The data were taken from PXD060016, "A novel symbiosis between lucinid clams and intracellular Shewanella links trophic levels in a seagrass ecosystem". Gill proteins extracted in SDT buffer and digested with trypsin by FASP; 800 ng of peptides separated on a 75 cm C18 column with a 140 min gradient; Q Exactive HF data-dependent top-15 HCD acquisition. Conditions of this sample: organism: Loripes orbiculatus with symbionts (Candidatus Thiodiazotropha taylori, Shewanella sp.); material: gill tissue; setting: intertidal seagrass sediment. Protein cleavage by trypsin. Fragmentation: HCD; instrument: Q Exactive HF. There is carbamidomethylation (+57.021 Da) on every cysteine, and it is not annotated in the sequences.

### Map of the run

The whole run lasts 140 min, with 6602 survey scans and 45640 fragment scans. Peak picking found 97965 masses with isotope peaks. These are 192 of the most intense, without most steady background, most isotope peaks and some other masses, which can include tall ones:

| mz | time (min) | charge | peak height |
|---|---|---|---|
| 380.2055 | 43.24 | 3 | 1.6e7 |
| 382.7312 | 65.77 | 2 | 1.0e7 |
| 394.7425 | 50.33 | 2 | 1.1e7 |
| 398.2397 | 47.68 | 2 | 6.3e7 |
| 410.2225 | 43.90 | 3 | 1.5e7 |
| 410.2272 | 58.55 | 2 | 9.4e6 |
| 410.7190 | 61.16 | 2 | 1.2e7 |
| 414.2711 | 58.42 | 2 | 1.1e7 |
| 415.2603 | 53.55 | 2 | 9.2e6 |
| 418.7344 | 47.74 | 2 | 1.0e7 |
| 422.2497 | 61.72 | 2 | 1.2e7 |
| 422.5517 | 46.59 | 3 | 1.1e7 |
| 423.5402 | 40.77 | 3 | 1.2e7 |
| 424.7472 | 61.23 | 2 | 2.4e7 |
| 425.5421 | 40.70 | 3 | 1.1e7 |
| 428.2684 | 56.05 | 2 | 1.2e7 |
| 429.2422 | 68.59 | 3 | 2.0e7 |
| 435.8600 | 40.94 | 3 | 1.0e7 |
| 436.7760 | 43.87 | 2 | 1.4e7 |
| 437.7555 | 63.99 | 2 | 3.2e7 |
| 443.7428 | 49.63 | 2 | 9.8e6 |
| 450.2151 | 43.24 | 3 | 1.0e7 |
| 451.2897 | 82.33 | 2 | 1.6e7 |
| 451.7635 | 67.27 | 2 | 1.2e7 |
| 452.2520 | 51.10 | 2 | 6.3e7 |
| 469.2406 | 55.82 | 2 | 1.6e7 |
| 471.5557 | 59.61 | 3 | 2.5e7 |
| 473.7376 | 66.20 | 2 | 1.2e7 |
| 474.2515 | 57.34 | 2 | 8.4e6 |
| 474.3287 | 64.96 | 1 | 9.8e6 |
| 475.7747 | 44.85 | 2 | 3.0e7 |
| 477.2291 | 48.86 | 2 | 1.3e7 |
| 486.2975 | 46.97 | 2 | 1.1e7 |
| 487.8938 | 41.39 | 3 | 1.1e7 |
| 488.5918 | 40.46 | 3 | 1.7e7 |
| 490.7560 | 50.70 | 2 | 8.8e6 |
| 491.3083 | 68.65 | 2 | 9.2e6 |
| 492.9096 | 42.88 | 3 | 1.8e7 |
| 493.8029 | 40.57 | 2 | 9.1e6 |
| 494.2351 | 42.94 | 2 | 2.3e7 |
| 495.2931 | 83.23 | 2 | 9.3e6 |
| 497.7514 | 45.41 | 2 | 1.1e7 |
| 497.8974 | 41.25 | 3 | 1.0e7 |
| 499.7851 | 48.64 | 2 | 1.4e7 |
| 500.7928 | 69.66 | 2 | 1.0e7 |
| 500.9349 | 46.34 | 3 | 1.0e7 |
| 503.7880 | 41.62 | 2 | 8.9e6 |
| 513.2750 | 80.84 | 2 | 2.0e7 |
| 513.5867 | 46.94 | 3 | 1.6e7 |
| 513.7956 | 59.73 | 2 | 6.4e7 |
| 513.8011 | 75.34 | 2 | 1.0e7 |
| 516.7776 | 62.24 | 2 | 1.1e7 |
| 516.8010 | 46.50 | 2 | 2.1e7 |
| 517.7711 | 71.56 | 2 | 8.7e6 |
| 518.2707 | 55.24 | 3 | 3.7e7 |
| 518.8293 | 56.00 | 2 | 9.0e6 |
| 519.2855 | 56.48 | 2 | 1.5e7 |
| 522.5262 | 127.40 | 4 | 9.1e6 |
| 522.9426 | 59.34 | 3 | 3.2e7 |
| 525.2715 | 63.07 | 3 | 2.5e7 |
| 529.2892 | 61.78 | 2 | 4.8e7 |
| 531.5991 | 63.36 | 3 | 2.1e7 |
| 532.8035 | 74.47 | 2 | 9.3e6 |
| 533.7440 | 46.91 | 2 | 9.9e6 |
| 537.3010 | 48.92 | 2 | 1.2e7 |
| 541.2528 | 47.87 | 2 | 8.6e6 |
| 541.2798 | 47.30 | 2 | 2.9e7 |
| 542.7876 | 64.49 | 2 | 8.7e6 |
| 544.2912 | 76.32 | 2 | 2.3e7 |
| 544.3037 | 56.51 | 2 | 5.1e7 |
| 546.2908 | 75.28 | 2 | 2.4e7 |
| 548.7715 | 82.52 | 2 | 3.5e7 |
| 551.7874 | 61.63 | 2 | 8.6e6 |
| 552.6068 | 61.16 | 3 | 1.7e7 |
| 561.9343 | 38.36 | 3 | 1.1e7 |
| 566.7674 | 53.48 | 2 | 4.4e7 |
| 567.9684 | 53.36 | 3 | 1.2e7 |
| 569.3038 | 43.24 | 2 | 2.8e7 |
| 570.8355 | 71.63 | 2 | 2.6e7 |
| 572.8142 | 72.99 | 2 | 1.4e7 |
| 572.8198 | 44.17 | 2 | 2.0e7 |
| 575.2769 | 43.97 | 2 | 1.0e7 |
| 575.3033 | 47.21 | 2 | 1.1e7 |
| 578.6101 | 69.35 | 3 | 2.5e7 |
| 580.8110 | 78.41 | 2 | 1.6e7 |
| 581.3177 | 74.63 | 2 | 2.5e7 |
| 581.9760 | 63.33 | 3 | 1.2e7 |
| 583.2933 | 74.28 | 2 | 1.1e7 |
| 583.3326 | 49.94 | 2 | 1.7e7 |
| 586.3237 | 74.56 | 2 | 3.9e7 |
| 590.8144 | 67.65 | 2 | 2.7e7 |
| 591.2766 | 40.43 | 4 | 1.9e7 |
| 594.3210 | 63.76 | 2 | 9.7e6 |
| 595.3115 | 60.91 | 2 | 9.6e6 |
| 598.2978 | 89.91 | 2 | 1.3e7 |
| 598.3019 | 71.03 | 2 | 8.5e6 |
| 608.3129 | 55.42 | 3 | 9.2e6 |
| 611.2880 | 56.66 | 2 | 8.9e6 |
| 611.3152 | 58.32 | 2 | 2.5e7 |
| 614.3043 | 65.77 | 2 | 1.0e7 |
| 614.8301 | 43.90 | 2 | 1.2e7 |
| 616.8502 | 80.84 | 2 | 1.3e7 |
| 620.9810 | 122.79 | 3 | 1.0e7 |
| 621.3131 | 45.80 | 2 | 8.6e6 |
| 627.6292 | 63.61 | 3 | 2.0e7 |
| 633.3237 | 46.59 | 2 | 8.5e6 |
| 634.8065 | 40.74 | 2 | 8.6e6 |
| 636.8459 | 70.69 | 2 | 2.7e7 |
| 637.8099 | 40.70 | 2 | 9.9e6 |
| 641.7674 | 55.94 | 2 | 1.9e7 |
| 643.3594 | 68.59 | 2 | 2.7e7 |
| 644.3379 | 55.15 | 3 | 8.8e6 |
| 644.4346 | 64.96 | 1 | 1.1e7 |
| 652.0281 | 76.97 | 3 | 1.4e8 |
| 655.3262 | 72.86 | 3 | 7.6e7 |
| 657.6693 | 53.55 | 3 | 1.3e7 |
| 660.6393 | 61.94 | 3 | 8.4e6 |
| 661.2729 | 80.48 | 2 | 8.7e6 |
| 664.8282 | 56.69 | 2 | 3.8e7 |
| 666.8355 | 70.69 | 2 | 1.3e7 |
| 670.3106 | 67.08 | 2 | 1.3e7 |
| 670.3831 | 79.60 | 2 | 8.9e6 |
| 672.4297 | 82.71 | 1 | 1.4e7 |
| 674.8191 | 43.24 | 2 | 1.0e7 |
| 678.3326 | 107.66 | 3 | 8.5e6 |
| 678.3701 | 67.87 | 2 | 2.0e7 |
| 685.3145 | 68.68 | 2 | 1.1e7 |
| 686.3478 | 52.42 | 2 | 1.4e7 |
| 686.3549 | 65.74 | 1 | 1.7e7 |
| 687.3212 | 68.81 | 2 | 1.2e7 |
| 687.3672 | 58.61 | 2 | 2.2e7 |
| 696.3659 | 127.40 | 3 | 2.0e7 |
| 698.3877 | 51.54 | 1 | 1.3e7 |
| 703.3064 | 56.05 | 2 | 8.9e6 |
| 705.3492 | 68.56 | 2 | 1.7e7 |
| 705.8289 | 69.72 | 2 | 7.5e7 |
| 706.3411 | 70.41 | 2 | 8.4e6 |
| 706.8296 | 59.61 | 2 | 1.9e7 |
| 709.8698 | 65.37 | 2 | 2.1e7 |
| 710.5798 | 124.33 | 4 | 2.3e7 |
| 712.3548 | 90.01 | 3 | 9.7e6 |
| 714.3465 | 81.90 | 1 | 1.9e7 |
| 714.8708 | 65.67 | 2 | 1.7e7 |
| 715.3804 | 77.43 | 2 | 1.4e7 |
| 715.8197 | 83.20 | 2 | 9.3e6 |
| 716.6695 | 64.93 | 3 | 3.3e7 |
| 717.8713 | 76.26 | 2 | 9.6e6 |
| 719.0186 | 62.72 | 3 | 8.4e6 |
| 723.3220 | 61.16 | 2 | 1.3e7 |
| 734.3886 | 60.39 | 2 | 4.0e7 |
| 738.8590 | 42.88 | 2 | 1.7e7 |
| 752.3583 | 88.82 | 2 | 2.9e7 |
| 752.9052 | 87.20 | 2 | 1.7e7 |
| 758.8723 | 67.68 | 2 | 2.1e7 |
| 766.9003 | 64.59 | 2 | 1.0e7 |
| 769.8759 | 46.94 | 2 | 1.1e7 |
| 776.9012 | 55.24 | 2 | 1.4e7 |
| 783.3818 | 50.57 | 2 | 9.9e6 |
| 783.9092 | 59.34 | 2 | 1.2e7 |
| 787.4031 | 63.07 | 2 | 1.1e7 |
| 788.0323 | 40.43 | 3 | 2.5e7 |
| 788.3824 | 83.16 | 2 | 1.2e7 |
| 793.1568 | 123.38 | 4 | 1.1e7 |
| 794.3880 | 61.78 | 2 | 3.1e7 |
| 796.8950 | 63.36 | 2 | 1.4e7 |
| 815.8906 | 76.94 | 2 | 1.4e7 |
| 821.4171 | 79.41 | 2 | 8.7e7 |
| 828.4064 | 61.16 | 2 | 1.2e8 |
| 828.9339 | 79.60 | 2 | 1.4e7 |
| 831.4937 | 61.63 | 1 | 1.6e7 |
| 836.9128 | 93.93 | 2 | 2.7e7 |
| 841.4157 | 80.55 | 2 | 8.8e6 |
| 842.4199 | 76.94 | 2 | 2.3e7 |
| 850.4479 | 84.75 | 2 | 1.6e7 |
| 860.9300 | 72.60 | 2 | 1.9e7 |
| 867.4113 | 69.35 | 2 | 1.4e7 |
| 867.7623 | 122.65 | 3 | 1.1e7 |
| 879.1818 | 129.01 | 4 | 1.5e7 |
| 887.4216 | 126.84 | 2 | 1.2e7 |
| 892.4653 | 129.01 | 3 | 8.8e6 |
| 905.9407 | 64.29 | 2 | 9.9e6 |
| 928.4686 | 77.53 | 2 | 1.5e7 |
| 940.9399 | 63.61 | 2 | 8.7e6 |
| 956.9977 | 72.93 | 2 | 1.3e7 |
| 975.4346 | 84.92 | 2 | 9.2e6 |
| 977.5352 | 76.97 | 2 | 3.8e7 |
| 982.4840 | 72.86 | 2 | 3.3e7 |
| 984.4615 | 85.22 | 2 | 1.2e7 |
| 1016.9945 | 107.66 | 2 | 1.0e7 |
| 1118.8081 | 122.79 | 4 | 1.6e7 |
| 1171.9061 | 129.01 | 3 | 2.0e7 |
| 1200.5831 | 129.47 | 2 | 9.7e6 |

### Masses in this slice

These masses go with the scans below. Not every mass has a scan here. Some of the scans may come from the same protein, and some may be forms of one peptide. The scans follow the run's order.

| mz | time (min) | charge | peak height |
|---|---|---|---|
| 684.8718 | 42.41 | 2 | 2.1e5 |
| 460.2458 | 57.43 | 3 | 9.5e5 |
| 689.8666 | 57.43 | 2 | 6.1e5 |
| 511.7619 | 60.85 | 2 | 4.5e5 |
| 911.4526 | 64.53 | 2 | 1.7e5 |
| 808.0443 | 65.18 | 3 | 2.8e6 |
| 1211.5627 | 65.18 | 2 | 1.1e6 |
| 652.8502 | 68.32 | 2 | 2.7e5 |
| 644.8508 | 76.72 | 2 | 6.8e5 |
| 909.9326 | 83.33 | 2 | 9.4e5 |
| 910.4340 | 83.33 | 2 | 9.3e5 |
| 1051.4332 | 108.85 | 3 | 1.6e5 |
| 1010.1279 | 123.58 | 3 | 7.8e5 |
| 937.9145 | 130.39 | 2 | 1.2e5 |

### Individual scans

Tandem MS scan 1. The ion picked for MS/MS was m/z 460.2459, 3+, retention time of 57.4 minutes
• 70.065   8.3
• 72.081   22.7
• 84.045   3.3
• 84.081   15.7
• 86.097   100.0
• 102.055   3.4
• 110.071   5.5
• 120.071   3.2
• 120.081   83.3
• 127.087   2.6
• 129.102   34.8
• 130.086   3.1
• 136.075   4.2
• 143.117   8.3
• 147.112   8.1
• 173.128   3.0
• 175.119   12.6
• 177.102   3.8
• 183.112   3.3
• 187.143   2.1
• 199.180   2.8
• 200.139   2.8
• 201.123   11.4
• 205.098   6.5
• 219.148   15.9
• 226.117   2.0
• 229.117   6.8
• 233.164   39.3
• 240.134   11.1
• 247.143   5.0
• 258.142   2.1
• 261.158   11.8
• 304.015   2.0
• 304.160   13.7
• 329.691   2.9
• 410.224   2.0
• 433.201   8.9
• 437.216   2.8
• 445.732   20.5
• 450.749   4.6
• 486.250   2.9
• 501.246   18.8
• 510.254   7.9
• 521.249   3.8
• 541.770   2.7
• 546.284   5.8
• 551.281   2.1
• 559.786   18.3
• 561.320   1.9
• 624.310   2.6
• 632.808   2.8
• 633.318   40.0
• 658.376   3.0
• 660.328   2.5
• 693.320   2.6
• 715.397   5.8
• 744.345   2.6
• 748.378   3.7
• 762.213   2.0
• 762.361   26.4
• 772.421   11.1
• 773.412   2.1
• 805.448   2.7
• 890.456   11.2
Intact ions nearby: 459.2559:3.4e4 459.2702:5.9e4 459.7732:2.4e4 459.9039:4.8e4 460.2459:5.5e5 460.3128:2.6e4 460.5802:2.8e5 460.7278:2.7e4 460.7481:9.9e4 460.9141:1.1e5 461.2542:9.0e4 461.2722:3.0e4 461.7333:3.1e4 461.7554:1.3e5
Possible peptides:
- LFVEKESLEER [firm]
Annotated peaks: 72.081 = imm V, 84.045 = imm E-18, 84.081 = imm K-17, 86.097 = imm L/I, 102.055 = imm E, 120.081 = imm F, 173.128 = int(SL-28), 175.119 = y1, 183.112 = int(SL-18), 201.123 = int(SL), 219.148 = int(FV-28), 229.117 = int(VE), 233.164 = a2, 240.134 = int(EK-18), 247.143 = int(FV), 258.142 = int(EK), 261.158 = b2, 304.160 = y2, 433.201 = y3, 437.216 = y7-17^2, 445.732 = y7^2, 501.246 = y8-18^2, 510.254 = y8^2, 546.284 = y4, 559.786 = y9^2, 624.310 = y10-18^2, 633.318 = y5, 744.345 = y6-18, 762.361 = y6, 890.456 = y7

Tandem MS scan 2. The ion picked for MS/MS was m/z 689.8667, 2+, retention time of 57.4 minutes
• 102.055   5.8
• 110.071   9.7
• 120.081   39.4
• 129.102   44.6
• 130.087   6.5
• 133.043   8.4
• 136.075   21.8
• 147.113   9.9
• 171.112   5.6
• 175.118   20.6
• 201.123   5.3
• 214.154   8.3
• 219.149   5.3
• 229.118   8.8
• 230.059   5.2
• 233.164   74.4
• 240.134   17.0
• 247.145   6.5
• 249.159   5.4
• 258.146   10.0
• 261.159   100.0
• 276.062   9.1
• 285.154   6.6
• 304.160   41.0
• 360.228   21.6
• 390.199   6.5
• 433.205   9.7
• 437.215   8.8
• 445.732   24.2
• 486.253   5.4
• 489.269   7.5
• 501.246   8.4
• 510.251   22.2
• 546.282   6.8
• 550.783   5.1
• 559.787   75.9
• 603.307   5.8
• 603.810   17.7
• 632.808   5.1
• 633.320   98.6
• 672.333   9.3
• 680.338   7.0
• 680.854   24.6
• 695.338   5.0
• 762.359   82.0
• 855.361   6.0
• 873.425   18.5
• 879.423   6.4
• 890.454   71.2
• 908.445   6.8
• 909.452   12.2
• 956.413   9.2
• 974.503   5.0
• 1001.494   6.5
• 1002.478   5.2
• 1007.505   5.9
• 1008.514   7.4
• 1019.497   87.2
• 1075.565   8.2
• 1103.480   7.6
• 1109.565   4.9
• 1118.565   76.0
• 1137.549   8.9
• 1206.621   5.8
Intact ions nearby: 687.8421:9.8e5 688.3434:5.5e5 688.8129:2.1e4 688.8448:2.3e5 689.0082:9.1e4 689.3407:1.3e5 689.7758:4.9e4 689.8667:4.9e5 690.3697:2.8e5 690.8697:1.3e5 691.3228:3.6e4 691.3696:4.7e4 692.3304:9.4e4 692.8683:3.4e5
Same neutral mass as scan 1, at another charge and at about the same time. The peaks in common include scan 1's y3, y4, y5, y6, y7, y7^2, y8^2 and y9^2.
Possible peptides:
- LFVEKESLEER [firm]
Annotated peaks: 102.055 = imm E, 120.081 = imm F, 175.118 = y1, 201.123 = int(SL), 219.149 = int(FV-28), 229.118 = int(VE), 233.164 = a2, 240.134 = int(EK-18), 247.145 = int(FV), 258.146 = int(EK), 261.159 = b2, 304.160 = y2, 360.228 = b3, 433.205 = y3, 437.215 = y7-17^2, 445.732 = y7^2, 486.253 = int(VEKE), 489.269 = b4, 501.246 = y8-18^2, 510.251 = y8^2, 546.282 = y4, 550.783 = y9-18^2, 559.787 = y9^2, 633.320 = y5, 680.854 = p-18^2, 762.359 = y6, 873.425 = y7-17, 890.454 = y7, 1001.494 = y8-18, 1002.478 = y8-17, 1019.497 = y8, 1075.565 = b9, 1118.565 = y9

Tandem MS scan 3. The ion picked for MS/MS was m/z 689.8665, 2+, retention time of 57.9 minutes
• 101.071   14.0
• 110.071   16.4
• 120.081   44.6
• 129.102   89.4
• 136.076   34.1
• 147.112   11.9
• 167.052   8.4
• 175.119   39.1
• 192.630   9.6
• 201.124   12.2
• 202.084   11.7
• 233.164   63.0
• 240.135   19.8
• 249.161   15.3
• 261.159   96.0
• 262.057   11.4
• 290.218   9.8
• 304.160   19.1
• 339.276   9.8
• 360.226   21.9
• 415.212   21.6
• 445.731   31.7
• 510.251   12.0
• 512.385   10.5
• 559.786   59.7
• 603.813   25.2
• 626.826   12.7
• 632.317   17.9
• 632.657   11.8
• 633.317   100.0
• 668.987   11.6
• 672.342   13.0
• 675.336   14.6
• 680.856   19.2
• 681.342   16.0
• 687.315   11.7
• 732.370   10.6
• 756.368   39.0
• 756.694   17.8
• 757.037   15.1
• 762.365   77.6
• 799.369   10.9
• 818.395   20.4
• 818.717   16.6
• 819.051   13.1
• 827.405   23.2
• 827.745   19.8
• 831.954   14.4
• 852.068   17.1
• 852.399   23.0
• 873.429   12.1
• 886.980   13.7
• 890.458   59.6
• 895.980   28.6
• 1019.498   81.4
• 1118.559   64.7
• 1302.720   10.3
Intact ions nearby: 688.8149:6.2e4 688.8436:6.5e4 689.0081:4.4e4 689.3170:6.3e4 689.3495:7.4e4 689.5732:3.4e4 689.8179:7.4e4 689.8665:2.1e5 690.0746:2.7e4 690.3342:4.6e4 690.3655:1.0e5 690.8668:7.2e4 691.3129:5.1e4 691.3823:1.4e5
The same precursor as scan 2 and at about the same time. Recurring here: that scan's y5, y6, y7, y7^2, y8, y8^2, y9 and y9^2.
Possible peptides:
- LFVEKESLEER [firm]
Annotated peaks: 120.081 = imm F, 175.119 = y1, 201.124 = int(SL), 233.164 = a2, 261.159 = b2, 304.160 = y2, 360.226 = b3, 445.731 = y7^2, 510.251 = y8^2, 559.786 = y9^2, 633.317 = y5, 680.856 = p-18^2, 681.342 = p-17^2, 762.365 = y6, 873.429 = y7-17, 890.458 = y7, 1019.498 = y8, 1118.559 = y9

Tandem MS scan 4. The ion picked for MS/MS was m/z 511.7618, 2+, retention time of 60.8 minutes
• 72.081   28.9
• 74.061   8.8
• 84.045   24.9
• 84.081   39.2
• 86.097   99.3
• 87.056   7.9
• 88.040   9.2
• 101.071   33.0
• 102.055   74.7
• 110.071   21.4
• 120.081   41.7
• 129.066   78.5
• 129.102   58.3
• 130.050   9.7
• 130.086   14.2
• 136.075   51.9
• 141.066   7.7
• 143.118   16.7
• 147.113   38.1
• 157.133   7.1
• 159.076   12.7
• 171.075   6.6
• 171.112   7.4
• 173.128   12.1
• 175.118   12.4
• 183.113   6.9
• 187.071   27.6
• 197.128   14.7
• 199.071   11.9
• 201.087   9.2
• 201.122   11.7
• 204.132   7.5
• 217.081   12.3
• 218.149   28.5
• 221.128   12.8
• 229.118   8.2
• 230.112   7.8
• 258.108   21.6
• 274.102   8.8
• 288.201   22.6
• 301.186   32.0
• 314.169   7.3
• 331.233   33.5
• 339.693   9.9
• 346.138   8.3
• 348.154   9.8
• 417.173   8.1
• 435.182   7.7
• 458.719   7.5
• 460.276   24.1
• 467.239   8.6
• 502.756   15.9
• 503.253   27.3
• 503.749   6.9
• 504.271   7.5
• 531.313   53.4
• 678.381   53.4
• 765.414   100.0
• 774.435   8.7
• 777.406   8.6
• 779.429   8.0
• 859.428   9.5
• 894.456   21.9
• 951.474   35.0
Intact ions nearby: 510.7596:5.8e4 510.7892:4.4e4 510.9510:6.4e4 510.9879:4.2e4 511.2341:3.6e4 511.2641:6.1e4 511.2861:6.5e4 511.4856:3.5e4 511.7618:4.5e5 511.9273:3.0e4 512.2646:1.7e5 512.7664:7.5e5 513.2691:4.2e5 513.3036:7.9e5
Possible peptides:
- AGESFAELAK [firm]
Annotated peaks: 84.045 = imm E-18, 84.081 = imm K-17, 86.097 = imm L/I, 101.071 = a2, 102.055 = imm E, 120.081 = imm F, 129.066 = b2, 129.102 = y1-18, 130.086 = y1-17, 147.113 = y1, 159.076 = int(GE-28), 187.071 = int(GE), 199.071 = int(ES-18), 201.087 = int(AE), 201.122 = y2-17, 217.081 = int(ES), 218.149 = y2, 230.112 = a3, 258.108 = b3, 274.102 = int(GES), 314.169 = int(AEL), 331.233 = y3, 339.693 = y6^2, 348.154 = int(FAE), 460.276 = y4, 467.239 = y9-18^2, 502.756 = p-18^2, 531.313 = y5, 678.381 = y6, 765.414 = y7, 894.456 = y8, 951.474 = y9

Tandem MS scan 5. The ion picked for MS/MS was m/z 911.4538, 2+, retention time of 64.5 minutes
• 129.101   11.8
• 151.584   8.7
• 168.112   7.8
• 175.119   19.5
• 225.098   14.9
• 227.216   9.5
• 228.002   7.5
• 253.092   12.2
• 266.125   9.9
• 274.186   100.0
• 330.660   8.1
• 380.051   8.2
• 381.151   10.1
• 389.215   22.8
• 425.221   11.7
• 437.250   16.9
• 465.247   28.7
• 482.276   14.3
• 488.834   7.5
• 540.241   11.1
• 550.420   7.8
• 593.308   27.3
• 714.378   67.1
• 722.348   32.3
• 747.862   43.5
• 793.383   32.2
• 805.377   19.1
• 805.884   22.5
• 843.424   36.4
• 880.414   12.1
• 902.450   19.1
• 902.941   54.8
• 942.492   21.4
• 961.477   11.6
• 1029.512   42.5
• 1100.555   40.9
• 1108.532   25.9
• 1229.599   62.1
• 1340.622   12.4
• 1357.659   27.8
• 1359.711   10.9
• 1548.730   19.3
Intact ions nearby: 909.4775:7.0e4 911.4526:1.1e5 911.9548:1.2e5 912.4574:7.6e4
Possible peptides: unassigned

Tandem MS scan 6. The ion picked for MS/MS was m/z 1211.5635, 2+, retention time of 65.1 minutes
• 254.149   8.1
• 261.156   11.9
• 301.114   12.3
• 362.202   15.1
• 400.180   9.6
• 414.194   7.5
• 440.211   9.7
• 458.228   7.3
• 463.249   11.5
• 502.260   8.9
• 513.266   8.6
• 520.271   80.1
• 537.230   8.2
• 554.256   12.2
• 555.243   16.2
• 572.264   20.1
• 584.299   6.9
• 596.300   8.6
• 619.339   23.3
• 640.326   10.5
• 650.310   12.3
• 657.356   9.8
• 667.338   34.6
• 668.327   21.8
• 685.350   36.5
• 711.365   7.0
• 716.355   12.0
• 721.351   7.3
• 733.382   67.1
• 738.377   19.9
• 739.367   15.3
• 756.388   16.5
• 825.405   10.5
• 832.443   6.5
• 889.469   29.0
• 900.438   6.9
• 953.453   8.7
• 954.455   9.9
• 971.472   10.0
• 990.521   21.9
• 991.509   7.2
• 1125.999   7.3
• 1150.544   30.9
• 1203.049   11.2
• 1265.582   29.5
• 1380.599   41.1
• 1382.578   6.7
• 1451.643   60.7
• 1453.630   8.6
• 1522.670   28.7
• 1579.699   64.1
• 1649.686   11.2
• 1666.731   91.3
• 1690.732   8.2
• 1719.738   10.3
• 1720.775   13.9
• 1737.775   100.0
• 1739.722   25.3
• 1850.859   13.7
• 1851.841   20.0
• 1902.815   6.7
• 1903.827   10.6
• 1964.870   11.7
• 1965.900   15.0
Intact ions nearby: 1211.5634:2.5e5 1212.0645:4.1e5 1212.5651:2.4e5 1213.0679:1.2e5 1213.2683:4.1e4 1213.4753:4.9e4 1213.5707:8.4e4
Possible peptides:
- ATVGENIASGAADDCTGVNVGTTNK [firm]
Annotated peaks: 254.149 = b3-18, 261.156 = y2, 301.114 = int(GEN), 362.202 = y3, 400.180 = int(VGEN), 414.194 = int(GENI), 440.211 = b5-18, 458.228 = b5, 463.249 = y4, 502.260 = y5-18, 520.271 = y5, 554.256 = b6-18, 555.243 = b6-17, 572.264 = b6, 619.339 = y6, 657.356 = a7, 667.338 = b7-18, 668.327 = b7-17, 685.350 = b7, 716.355 = y7-17, 733.382 = y7, 738.377 = b8-18, 739.367 = b8-17, 756.388 = b8, 825.405 = b9-18, 832.443 = y8, 889.469 = y9, 900.438 = b10, 953.453 = b11-18, 954.455 = b11-17, 971.472 = b11, 990.521 = y10, 1150.544 = y11, 1203.049 = p-17^2, 1265.582 = y12, 1380.599 = y13, 1451.643 = y14, 1522.670 = y15, 1579.699 = y16, 1649.686 = y17-17, 1666.731 = y17, 1719.738 = y18-18, 1737.775 = y18, 1850.859 = y19, 1902.815 = b20, 1903.827 = b20 isotope, 1964.870 = y20

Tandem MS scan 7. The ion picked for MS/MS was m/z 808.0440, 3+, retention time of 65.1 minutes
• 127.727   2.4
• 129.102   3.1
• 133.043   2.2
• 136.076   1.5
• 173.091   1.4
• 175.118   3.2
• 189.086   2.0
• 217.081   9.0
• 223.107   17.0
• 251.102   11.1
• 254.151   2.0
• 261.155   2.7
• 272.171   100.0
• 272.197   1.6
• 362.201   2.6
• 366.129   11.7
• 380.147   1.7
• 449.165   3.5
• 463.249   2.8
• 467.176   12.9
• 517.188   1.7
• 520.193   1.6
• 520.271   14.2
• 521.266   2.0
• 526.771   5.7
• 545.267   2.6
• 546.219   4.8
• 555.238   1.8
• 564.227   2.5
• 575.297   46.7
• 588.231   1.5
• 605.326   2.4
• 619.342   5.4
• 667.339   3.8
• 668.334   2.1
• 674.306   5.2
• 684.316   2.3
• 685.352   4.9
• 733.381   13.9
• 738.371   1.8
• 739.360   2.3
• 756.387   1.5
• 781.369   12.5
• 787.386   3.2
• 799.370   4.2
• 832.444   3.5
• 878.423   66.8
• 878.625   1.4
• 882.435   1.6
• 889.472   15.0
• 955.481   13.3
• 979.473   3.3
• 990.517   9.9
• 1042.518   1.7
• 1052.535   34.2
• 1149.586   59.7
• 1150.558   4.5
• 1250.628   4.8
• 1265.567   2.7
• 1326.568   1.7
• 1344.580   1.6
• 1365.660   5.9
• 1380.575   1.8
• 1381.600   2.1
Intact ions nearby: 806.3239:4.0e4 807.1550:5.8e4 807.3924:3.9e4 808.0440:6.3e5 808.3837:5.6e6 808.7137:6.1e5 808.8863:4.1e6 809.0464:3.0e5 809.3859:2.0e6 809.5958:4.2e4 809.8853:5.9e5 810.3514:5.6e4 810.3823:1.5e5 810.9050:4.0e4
Same neutral mass as scan 6, in a different charge state and at about the same time. Shared peaks include scan 6's y5, y6, y7, y8, y9, y10, y11 and y12.
Possible peptides:
- ATVGENIASGAADDCTGVNVGTTNK [firm]
Annotated peaks: 129.102 = y1-18, 133.043 = imm C(cam), 173.091 = b2, 254.151 = b3-18, 261.155 = y2, 362.201 = y3, 463.249 = y4, 520.271 = y5, 555.238 = b6-17, 619.342 = y6, 667.339 = b7-18, 685.352 = b7, 733.381 = y7, 738.371 = b8-18, 739.360 = b8-17, 756.387 = b8, 832.444 = y8, 882.435 = b10-18, 889.472 = y9, 990.517 = y10, 1042.518 = b12, 1150.558 = y11, 1265.567 = y12

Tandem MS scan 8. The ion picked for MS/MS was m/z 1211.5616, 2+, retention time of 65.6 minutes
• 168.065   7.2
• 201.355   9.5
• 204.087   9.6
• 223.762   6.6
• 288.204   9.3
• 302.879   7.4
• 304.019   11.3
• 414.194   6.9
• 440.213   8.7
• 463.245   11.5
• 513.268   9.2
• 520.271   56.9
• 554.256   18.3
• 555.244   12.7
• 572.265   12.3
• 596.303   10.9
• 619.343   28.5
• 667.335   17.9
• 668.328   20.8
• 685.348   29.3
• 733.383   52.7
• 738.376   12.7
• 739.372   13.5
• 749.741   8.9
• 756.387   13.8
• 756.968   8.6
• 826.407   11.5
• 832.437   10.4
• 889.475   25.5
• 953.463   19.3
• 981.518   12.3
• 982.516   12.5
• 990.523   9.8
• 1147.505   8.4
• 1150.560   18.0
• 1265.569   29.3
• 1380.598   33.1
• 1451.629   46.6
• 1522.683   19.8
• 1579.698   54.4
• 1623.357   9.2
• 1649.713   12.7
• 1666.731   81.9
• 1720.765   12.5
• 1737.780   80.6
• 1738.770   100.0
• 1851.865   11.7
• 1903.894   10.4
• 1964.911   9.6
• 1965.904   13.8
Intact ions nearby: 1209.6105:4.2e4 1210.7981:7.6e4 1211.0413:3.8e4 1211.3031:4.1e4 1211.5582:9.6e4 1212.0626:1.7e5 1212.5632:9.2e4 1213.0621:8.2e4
Same neutral mass as scan 7, in a different charge state and at about the same time. Shared peaks include scan 7's y5, y6, y7, y8, y9, y10, y11 and y12.
Possible peptides:
- ATVGENIASGAADDCTGVNVGTTNK [firm]
Annotated peaks: 440.213 = b5-18, 463.245 = y4, 520.271 = y5, 554.256 = b6-18, 555.244 = b6-17, 572.265 = b6, 619.343 = y6, 667.335 = b7-18, 668.328 = b7-17, 685.348 = b7, 733.383 = y7, 738.376 = b8-18, 739.372 = b8-17, 756.387 = b8, 826.407 = b9-17, 832.437 = y8, 889.475 = y9, 953.463 = b11-18, 990.523 = y10, 1150.560 = y11, 1265.569 = y12, 1380.598 = y13, 1451.629 = y14, 1522.683 = y15, 1579.698 = y16, 1649.713 = y17-17, 1666.731 = y17, 1720.765 = y18-17, 1737.780 = y18, 1738.770 = y18 isotope, 1964.911 = y20, 1965.904 = y20 isotope

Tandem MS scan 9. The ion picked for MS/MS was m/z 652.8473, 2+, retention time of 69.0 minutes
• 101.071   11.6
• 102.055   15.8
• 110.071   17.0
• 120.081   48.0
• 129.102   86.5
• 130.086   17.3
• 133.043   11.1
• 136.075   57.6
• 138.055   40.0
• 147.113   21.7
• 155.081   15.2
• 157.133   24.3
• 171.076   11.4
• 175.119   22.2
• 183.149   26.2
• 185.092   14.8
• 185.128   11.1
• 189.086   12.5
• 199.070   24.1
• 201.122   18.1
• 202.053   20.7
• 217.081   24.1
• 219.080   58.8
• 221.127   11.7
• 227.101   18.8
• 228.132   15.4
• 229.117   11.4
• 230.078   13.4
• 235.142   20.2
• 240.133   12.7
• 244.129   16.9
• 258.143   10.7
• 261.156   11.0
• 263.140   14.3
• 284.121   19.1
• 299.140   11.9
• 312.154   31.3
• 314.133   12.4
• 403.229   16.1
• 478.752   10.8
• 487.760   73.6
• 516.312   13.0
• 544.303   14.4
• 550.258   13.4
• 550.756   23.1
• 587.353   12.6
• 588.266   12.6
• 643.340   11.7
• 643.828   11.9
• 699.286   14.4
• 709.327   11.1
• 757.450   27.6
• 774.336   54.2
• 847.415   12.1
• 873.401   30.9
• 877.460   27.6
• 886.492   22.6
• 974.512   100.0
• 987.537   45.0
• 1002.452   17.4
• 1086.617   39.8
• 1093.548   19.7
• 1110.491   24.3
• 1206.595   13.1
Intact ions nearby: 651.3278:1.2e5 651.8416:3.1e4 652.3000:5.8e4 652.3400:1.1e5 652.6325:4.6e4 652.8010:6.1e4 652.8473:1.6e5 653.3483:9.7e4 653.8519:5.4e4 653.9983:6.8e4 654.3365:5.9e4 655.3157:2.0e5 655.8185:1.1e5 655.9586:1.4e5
Possible peptides:
- AM(+15.99)VTEGLAIAAGGK [firm]
Annotated peaks: 102.055 = imm E, 129.102 = y1-18, 130.086 = y1-17, 147.113 = y1, 155.081 = b2-64, 219.080 = b2, 244.129 = y3-17, 261.156 = y3, 403.229 = y5, 516.312 = y6, 587.353 = y7, 757.450 = y9, 886.492 = y10, 987.537 = y11, 1086.617 = y12

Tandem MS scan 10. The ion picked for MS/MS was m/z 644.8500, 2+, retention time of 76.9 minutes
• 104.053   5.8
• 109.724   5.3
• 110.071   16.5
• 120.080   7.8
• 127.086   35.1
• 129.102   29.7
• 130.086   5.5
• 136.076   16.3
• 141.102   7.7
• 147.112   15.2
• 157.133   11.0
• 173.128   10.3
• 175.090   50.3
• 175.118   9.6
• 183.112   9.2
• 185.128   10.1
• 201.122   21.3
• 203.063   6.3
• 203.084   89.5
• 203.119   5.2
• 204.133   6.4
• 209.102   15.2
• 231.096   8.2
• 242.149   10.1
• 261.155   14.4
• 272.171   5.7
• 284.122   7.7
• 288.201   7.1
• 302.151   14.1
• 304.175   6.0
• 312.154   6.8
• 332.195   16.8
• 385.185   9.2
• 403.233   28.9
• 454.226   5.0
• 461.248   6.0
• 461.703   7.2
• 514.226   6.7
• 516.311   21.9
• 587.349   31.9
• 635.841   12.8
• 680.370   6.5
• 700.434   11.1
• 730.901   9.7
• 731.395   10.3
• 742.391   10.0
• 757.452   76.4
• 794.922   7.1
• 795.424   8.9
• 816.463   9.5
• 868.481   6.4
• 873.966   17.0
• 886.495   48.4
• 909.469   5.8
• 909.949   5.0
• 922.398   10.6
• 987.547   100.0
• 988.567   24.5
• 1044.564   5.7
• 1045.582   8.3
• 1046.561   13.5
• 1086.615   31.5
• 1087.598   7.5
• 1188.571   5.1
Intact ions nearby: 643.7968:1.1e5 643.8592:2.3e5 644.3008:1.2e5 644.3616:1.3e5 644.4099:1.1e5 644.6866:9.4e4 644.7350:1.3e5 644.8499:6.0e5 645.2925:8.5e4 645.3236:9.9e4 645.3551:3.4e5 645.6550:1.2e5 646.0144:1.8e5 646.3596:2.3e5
Against scan 9, this peptide measures about 15.99 Da lighter. Shared peaks include that scan's y1, y3, y6, y7, y9, y10, y11 and y12. Moved by the same mass: scan 9's b2 to 203.084.
Possible peptides:
- AMVTEGLAIAAGGK [firm]
Annotated peaks: 104.053 = imm M, 129.102 = y1-18, 130.086 = y1-17, 147.112 = y1, 157.133 = int(LA-28), 173.128 = int(VT-28), 175.090 = a2, 183.112 = int(VT-18), 185.128 = int(LA), 201.122 = int(VT), 203.084 = b2, 204.133 = y2, 231.096 = int(TE), 242.149 = int(GLA), 261.155 = y3, 302.151 = b3, 332.195 = y4, 385.185 = b4-18, 514.226 = b5-18, 516.311 = y6, 587.349 = y7, 635.841 = p-18^2, 700.434 = y8, 757.452 = y9, 868.481 = y10-18, 886.495 = y10, 987.547 = y11, 1086.615 = y12

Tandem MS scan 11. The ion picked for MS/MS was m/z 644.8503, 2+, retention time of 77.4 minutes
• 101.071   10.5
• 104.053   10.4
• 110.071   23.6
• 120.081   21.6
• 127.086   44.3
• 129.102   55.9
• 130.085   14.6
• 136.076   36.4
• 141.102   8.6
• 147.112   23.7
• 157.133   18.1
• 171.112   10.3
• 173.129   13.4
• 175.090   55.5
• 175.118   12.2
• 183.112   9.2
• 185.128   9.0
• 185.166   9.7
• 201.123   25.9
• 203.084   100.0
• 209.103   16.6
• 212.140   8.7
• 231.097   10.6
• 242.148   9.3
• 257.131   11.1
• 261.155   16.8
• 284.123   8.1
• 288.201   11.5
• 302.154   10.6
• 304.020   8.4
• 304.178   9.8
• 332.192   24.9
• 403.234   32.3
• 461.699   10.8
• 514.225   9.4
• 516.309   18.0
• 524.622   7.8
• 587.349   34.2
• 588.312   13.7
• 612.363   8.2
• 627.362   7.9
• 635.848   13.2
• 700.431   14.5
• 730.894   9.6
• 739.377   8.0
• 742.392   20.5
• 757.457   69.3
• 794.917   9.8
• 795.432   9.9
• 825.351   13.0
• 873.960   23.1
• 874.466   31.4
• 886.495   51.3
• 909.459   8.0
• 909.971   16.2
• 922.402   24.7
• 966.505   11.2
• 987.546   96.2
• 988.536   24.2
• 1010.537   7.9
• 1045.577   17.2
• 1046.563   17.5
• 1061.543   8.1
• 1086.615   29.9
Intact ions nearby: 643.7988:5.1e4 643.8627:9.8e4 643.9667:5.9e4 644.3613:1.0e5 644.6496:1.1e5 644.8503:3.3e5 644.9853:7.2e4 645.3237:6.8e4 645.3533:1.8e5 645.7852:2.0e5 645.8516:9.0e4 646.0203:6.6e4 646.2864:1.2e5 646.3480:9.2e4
Same precursor as scan 10 and at about the same time. Shared peaks include scan 10's y4, y6, y7, y8, y9, y10, y11 and y12.
Possible peptides:
- AMVTEGLAIAAGGK [firm]
Annotated peaks: 104.053 = imm M, 129.102 = y1-18, 130.085 = y1-17, 147.112 = y1, 157.133 = int(LA-28), 171.112 = int(GL), 173.129 = int(VT-28), 175.090 = a2, 183.112 = int(VT-18), 185.128 = int(LA), 201.123 = int(VT), 203.084 = b2, 231.097 = int(TE), 242.148 = int(GLA), 261.155 = y3, 302.154 = b3, 332.192 = y4, 403.234 = y5, 514.225 = b5-18, 516.309 = y6, 587.349 = y7, 635.848 = p-18^2, 700.431 = y8, 757.457 = y9, 886.495 = y10, 987.546 = y11, 1010.537 = b11-18, 1086.615 = y12

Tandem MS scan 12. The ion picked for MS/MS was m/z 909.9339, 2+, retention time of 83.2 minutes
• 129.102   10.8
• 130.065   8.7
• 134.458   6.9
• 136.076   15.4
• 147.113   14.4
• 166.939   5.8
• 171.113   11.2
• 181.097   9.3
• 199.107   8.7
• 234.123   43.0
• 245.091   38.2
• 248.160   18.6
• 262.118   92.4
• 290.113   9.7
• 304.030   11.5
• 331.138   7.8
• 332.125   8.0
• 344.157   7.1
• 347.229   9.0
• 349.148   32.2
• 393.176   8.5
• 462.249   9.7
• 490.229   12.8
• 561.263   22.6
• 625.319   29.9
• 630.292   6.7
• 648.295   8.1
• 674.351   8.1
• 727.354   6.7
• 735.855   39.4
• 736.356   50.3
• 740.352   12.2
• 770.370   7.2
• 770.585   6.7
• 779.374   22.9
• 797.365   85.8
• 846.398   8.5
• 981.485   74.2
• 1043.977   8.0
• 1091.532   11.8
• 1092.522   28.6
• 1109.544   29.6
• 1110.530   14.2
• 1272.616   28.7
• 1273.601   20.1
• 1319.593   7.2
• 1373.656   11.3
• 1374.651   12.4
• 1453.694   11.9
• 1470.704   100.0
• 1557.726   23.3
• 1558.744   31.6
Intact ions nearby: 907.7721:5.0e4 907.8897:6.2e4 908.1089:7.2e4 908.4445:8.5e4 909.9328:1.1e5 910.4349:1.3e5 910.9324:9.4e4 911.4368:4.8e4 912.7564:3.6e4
Possible peptides:
- NFSPTYQALGDYDVTK [firm]
Annotated peaks: 129.102 = y1-18, 136.076 = imm Y, 147.113 = y1, 171.113 = int(LG), 181.097 = int(PT-18), 199.107 = int(PT), 234.123 = a2, 245.091 = b2-17, 248.160 = y2, 262.118 = b2, 331.138 = b3-18, 332.125 = b3-17, 347.229 = y3, 349.148 = b3, 393.176 = int(TYQ), 462.249 = y4, 490.229 = int(PTYQ), 561.263 = int(PTYQA), 625.319 = y5, 674.351 = int(PTYQAL), 727.354 = y13-17^2, 735.855 = y13^2, 736.356 = y13^2 isotope, 740.352 = y6, 770.370 = y14-18^2, 779.374 = y14^2, 797.365 = y7, 981.485 = y9, 1091.532 = y10-18, 1092.522 = y10-17, 1109.544 = y10, 1272.616 = y11, 1373.656 = y12, 1374.651 = y12 isotope, 1453.694 = y13-17, 1470.704 = y13, 1557.726 = y14

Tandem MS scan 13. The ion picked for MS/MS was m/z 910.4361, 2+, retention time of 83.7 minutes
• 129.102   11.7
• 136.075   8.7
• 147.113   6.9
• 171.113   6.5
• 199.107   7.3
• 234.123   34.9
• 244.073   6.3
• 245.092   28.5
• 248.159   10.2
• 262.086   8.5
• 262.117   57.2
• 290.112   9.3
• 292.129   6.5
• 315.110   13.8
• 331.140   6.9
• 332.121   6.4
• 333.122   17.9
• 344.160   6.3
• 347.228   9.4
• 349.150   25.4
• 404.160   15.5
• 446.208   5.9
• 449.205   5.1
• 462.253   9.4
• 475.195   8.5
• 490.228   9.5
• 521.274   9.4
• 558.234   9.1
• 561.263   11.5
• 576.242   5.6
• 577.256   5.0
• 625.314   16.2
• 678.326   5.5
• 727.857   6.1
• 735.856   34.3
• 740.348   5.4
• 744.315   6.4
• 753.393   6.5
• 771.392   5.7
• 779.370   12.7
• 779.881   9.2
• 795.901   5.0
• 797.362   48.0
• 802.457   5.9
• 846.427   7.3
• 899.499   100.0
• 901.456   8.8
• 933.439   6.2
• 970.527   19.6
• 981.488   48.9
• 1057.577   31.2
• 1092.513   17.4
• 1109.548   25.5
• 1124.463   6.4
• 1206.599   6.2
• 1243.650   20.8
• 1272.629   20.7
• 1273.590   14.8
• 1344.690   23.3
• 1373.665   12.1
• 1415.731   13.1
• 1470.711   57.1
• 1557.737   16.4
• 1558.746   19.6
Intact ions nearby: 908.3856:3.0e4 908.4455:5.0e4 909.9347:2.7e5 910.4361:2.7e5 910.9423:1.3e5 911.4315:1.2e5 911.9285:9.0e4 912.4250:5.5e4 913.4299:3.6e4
Possible peptides:
- NFSPTYQALGDYDVTK with an M+1 precursor [firm]
Annotated peaks: 129.102 = y1-18, 136.075 = imm Y, 147.113 = y1, 171.113 = int(LG), 199.107 = int(PT), 234.123 = a2, 245.092 = b2-17, 248.159 = y2, 262.117 = b2, 292.129 = int(YQ), 331.140 = b3-18, 332.121 = b3-17, 347.228 = y3, 349.150 = b3, 446.208 = b4, 449.205 = int(SPTY), 462.253 = y4, 490.228 = int(PTYQ), 561.263 = int(PTYQA), 625.314 = y5, 678.326 = y12-18^2, 735.856 = y13^2, 740.348 = y6, 779.370 = y14^2, 797.362 = y7, 981.488 = y9, 1092.513 = y10-17, 1109.548 = y10, 1272.629 = y11, 1373.665 = y12, 1470.711 = y13, 1557.737 = y14, 1558.746 = y14 isotope

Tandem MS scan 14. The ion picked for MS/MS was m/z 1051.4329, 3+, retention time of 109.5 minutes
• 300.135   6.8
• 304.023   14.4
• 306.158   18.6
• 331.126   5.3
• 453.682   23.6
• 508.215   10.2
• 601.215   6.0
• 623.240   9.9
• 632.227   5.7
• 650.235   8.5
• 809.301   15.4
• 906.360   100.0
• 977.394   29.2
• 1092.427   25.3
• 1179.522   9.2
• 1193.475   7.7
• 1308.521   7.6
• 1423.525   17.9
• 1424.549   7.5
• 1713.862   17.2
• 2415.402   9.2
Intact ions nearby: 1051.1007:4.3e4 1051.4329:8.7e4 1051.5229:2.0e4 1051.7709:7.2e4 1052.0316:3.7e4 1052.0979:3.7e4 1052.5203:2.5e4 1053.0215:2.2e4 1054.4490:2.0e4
Possible peptides:
- SAGDFGDVTFSLSDTDLDDTDAPGEDSDMR with an M+1 precursor [good]
Annotated peaks: 306.158 = y2, 331.126 = b4, 453.682 = y8^2, 508.215 = y4, 623.240 = y5, 632.227 = b7-18, 650.235 = b7, 809.301 = y7, 906.360 = y8, 977.394 = y9, 1092.427 = y10, 1179.522 = b12-18, 1193.475 = y11, 1308.521 = y12, 1423.525 = y13

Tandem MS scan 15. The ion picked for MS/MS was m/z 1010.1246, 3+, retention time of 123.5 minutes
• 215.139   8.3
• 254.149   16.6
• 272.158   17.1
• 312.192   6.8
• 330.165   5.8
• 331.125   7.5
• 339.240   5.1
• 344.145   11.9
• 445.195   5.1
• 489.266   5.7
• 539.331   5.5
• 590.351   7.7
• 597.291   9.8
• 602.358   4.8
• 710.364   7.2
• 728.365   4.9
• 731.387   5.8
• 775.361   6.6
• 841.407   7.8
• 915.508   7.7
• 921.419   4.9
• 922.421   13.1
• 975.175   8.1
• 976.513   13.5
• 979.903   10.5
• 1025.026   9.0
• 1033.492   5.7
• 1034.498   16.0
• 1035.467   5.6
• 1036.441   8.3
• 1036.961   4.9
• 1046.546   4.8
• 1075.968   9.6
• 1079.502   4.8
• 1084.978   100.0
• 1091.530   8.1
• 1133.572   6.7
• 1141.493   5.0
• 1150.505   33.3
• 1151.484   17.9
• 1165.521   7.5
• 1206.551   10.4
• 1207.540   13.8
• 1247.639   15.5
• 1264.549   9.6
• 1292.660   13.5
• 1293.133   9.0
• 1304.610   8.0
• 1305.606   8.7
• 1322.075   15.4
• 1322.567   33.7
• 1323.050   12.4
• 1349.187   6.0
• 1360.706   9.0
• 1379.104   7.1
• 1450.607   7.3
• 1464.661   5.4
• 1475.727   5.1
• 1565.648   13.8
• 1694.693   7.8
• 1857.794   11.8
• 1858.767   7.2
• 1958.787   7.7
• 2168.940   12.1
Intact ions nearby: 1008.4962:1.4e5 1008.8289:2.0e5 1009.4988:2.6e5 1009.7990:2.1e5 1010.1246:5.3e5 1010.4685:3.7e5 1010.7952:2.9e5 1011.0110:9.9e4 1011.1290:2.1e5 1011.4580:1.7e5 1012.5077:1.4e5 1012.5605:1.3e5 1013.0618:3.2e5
Possible peptides:
- GLTLDDLMPLTYEDEDDDWAEKDSIK with an M+1 precursor [firm]
Annotated peaks: 215.139 = int(LT), 254.149 = b3-18, 272.158 = b3, 312.192 = int(PLT), 330.165 = int(TLD), 344.145 = int(LDD), 590.351 = y5, 597.291 = b6-18, 710.364 = b7-18, 728.365 = b7, 841.407 = b8-18, 976.513 = y8, 979.903 = y16^2, 1036.441 = y17^2, 1075.968 = y18-18^2, 1084.978 = y18^2, 1091.530 = y9, 1141.493 = y19-18^2, 1150.505 = y19^2, 1206.551 = y10, 1264.549 = y21^2, 1322.075 = y22^2, 1322.567 = y22^2 isotope, 1450.607 = y12, 1565.648 = y13, 1694.693 = y14, 1857.794 = y15, 1958.787 = y16, 2168.940 = y18

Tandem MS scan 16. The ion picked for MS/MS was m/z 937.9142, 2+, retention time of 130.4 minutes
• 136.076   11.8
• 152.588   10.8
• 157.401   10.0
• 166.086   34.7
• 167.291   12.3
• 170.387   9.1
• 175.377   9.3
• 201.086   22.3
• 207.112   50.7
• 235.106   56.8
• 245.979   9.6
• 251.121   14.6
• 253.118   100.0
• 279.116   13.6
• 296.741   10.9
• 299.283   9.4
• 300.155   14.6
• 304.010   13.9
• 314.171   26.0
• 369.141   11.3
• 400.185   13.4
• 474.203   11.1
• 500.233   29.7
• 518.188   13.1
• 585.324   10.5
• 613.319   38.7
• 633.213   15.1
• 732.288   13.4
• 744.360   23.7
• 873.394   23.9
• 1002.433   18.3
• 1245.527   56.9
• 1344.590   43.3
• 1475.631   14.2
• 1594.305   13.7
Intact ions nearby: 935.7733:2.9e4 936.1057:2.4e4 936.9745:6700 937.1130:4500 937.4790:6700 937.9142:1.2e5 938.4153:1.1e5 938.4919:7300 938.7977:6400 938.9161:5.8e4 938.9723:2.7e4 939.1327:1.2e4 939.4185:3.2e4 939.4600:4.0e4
Possible peptides:
- AELADIMEEQDVMFSF [firm]
Annotated peaks: 166.086 = y1, 201.086 = b2, 235.106 = y2-18, 251.121 = int(MF-28), 253.118 = y2, 279.116 = int(MF), 300.155 = int(LAD), 314.171 = b3, 400.185 = y3, 474.203 = int(QDVM), 500.233 = b5, 518.188 = int(MEEQ), 585.324 = a6, 613.319 = b6, 744.360 = b7, 873.394 = b8, 1002.433 = b9, 1245.527 = b11, 1344.590 = b12, 1475.631 = b13

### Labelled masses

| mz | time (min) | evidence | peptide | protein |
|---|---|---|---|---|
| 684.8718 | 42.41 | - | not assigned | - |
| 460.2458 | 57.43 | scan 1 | LFVEKESLEER | tusC |
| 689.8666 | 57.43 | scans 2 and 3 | LFVEKESLEER | tusC |
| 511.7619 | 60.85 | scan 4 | AGESFAELAK | Periplasmic chaperone PpiD (A0A9E4N586) |
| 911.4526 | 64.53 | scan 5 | not assigned | - |
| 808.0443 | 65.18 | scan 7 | ATVGENIASGAADDCTGVNVGTTNK | Pilin (A0A9E4N865) |
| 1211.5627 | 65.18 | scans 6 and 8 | ATVGENIASGAADDCTGVNVGTTNK | Pilin (A0A9E4N865) |
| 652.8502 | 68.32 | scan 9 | AM(+15.99)VTEGLAIAAGGK | Pilin (A0A9E4N865) |
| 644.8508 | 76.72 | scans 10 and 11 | AMVTEGLAIAAGGK | Pilin (A0A9E4N865) |
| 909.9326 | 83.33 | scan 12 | NFSPTYQALGDYDVTK | tusC |
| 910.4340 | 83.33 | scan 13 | NFSPTYQALGDYDVTK with an M+1 precursor | tusC |
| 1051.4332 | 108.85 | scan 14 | SAGDFGDVTFSLSDTDLDDTDAPGEDSDMR with an M+1 precursor | TorF family putative porin (A0A9E4N889) |
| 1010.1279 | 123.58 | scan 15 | GLTLDDLMPLTYEDEDDDWAEKDSIK with an M+1 precursor | tusC |
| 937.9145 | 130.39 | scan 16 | AELADIMEEQDVMFSF | tusC |

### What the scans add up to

- Scans 1, 2, 3, 12, 13, 15 and 16: 4 peptides of Sulfurtransferase complex subunit TusC (tusC, A0A9E4P5M1, Candidatus Thiodiazotropha). These scans cover residues 64-116 and 121-136 of its 136 residues.
- Scans 6, 7, 8, 9, 10 and 11: 2 peptides of Pilin (JAZ07_23190, A0A9E4N865, Candidatus Thiodiazotropha). These scans cover residues 37-75 of its 132 residues.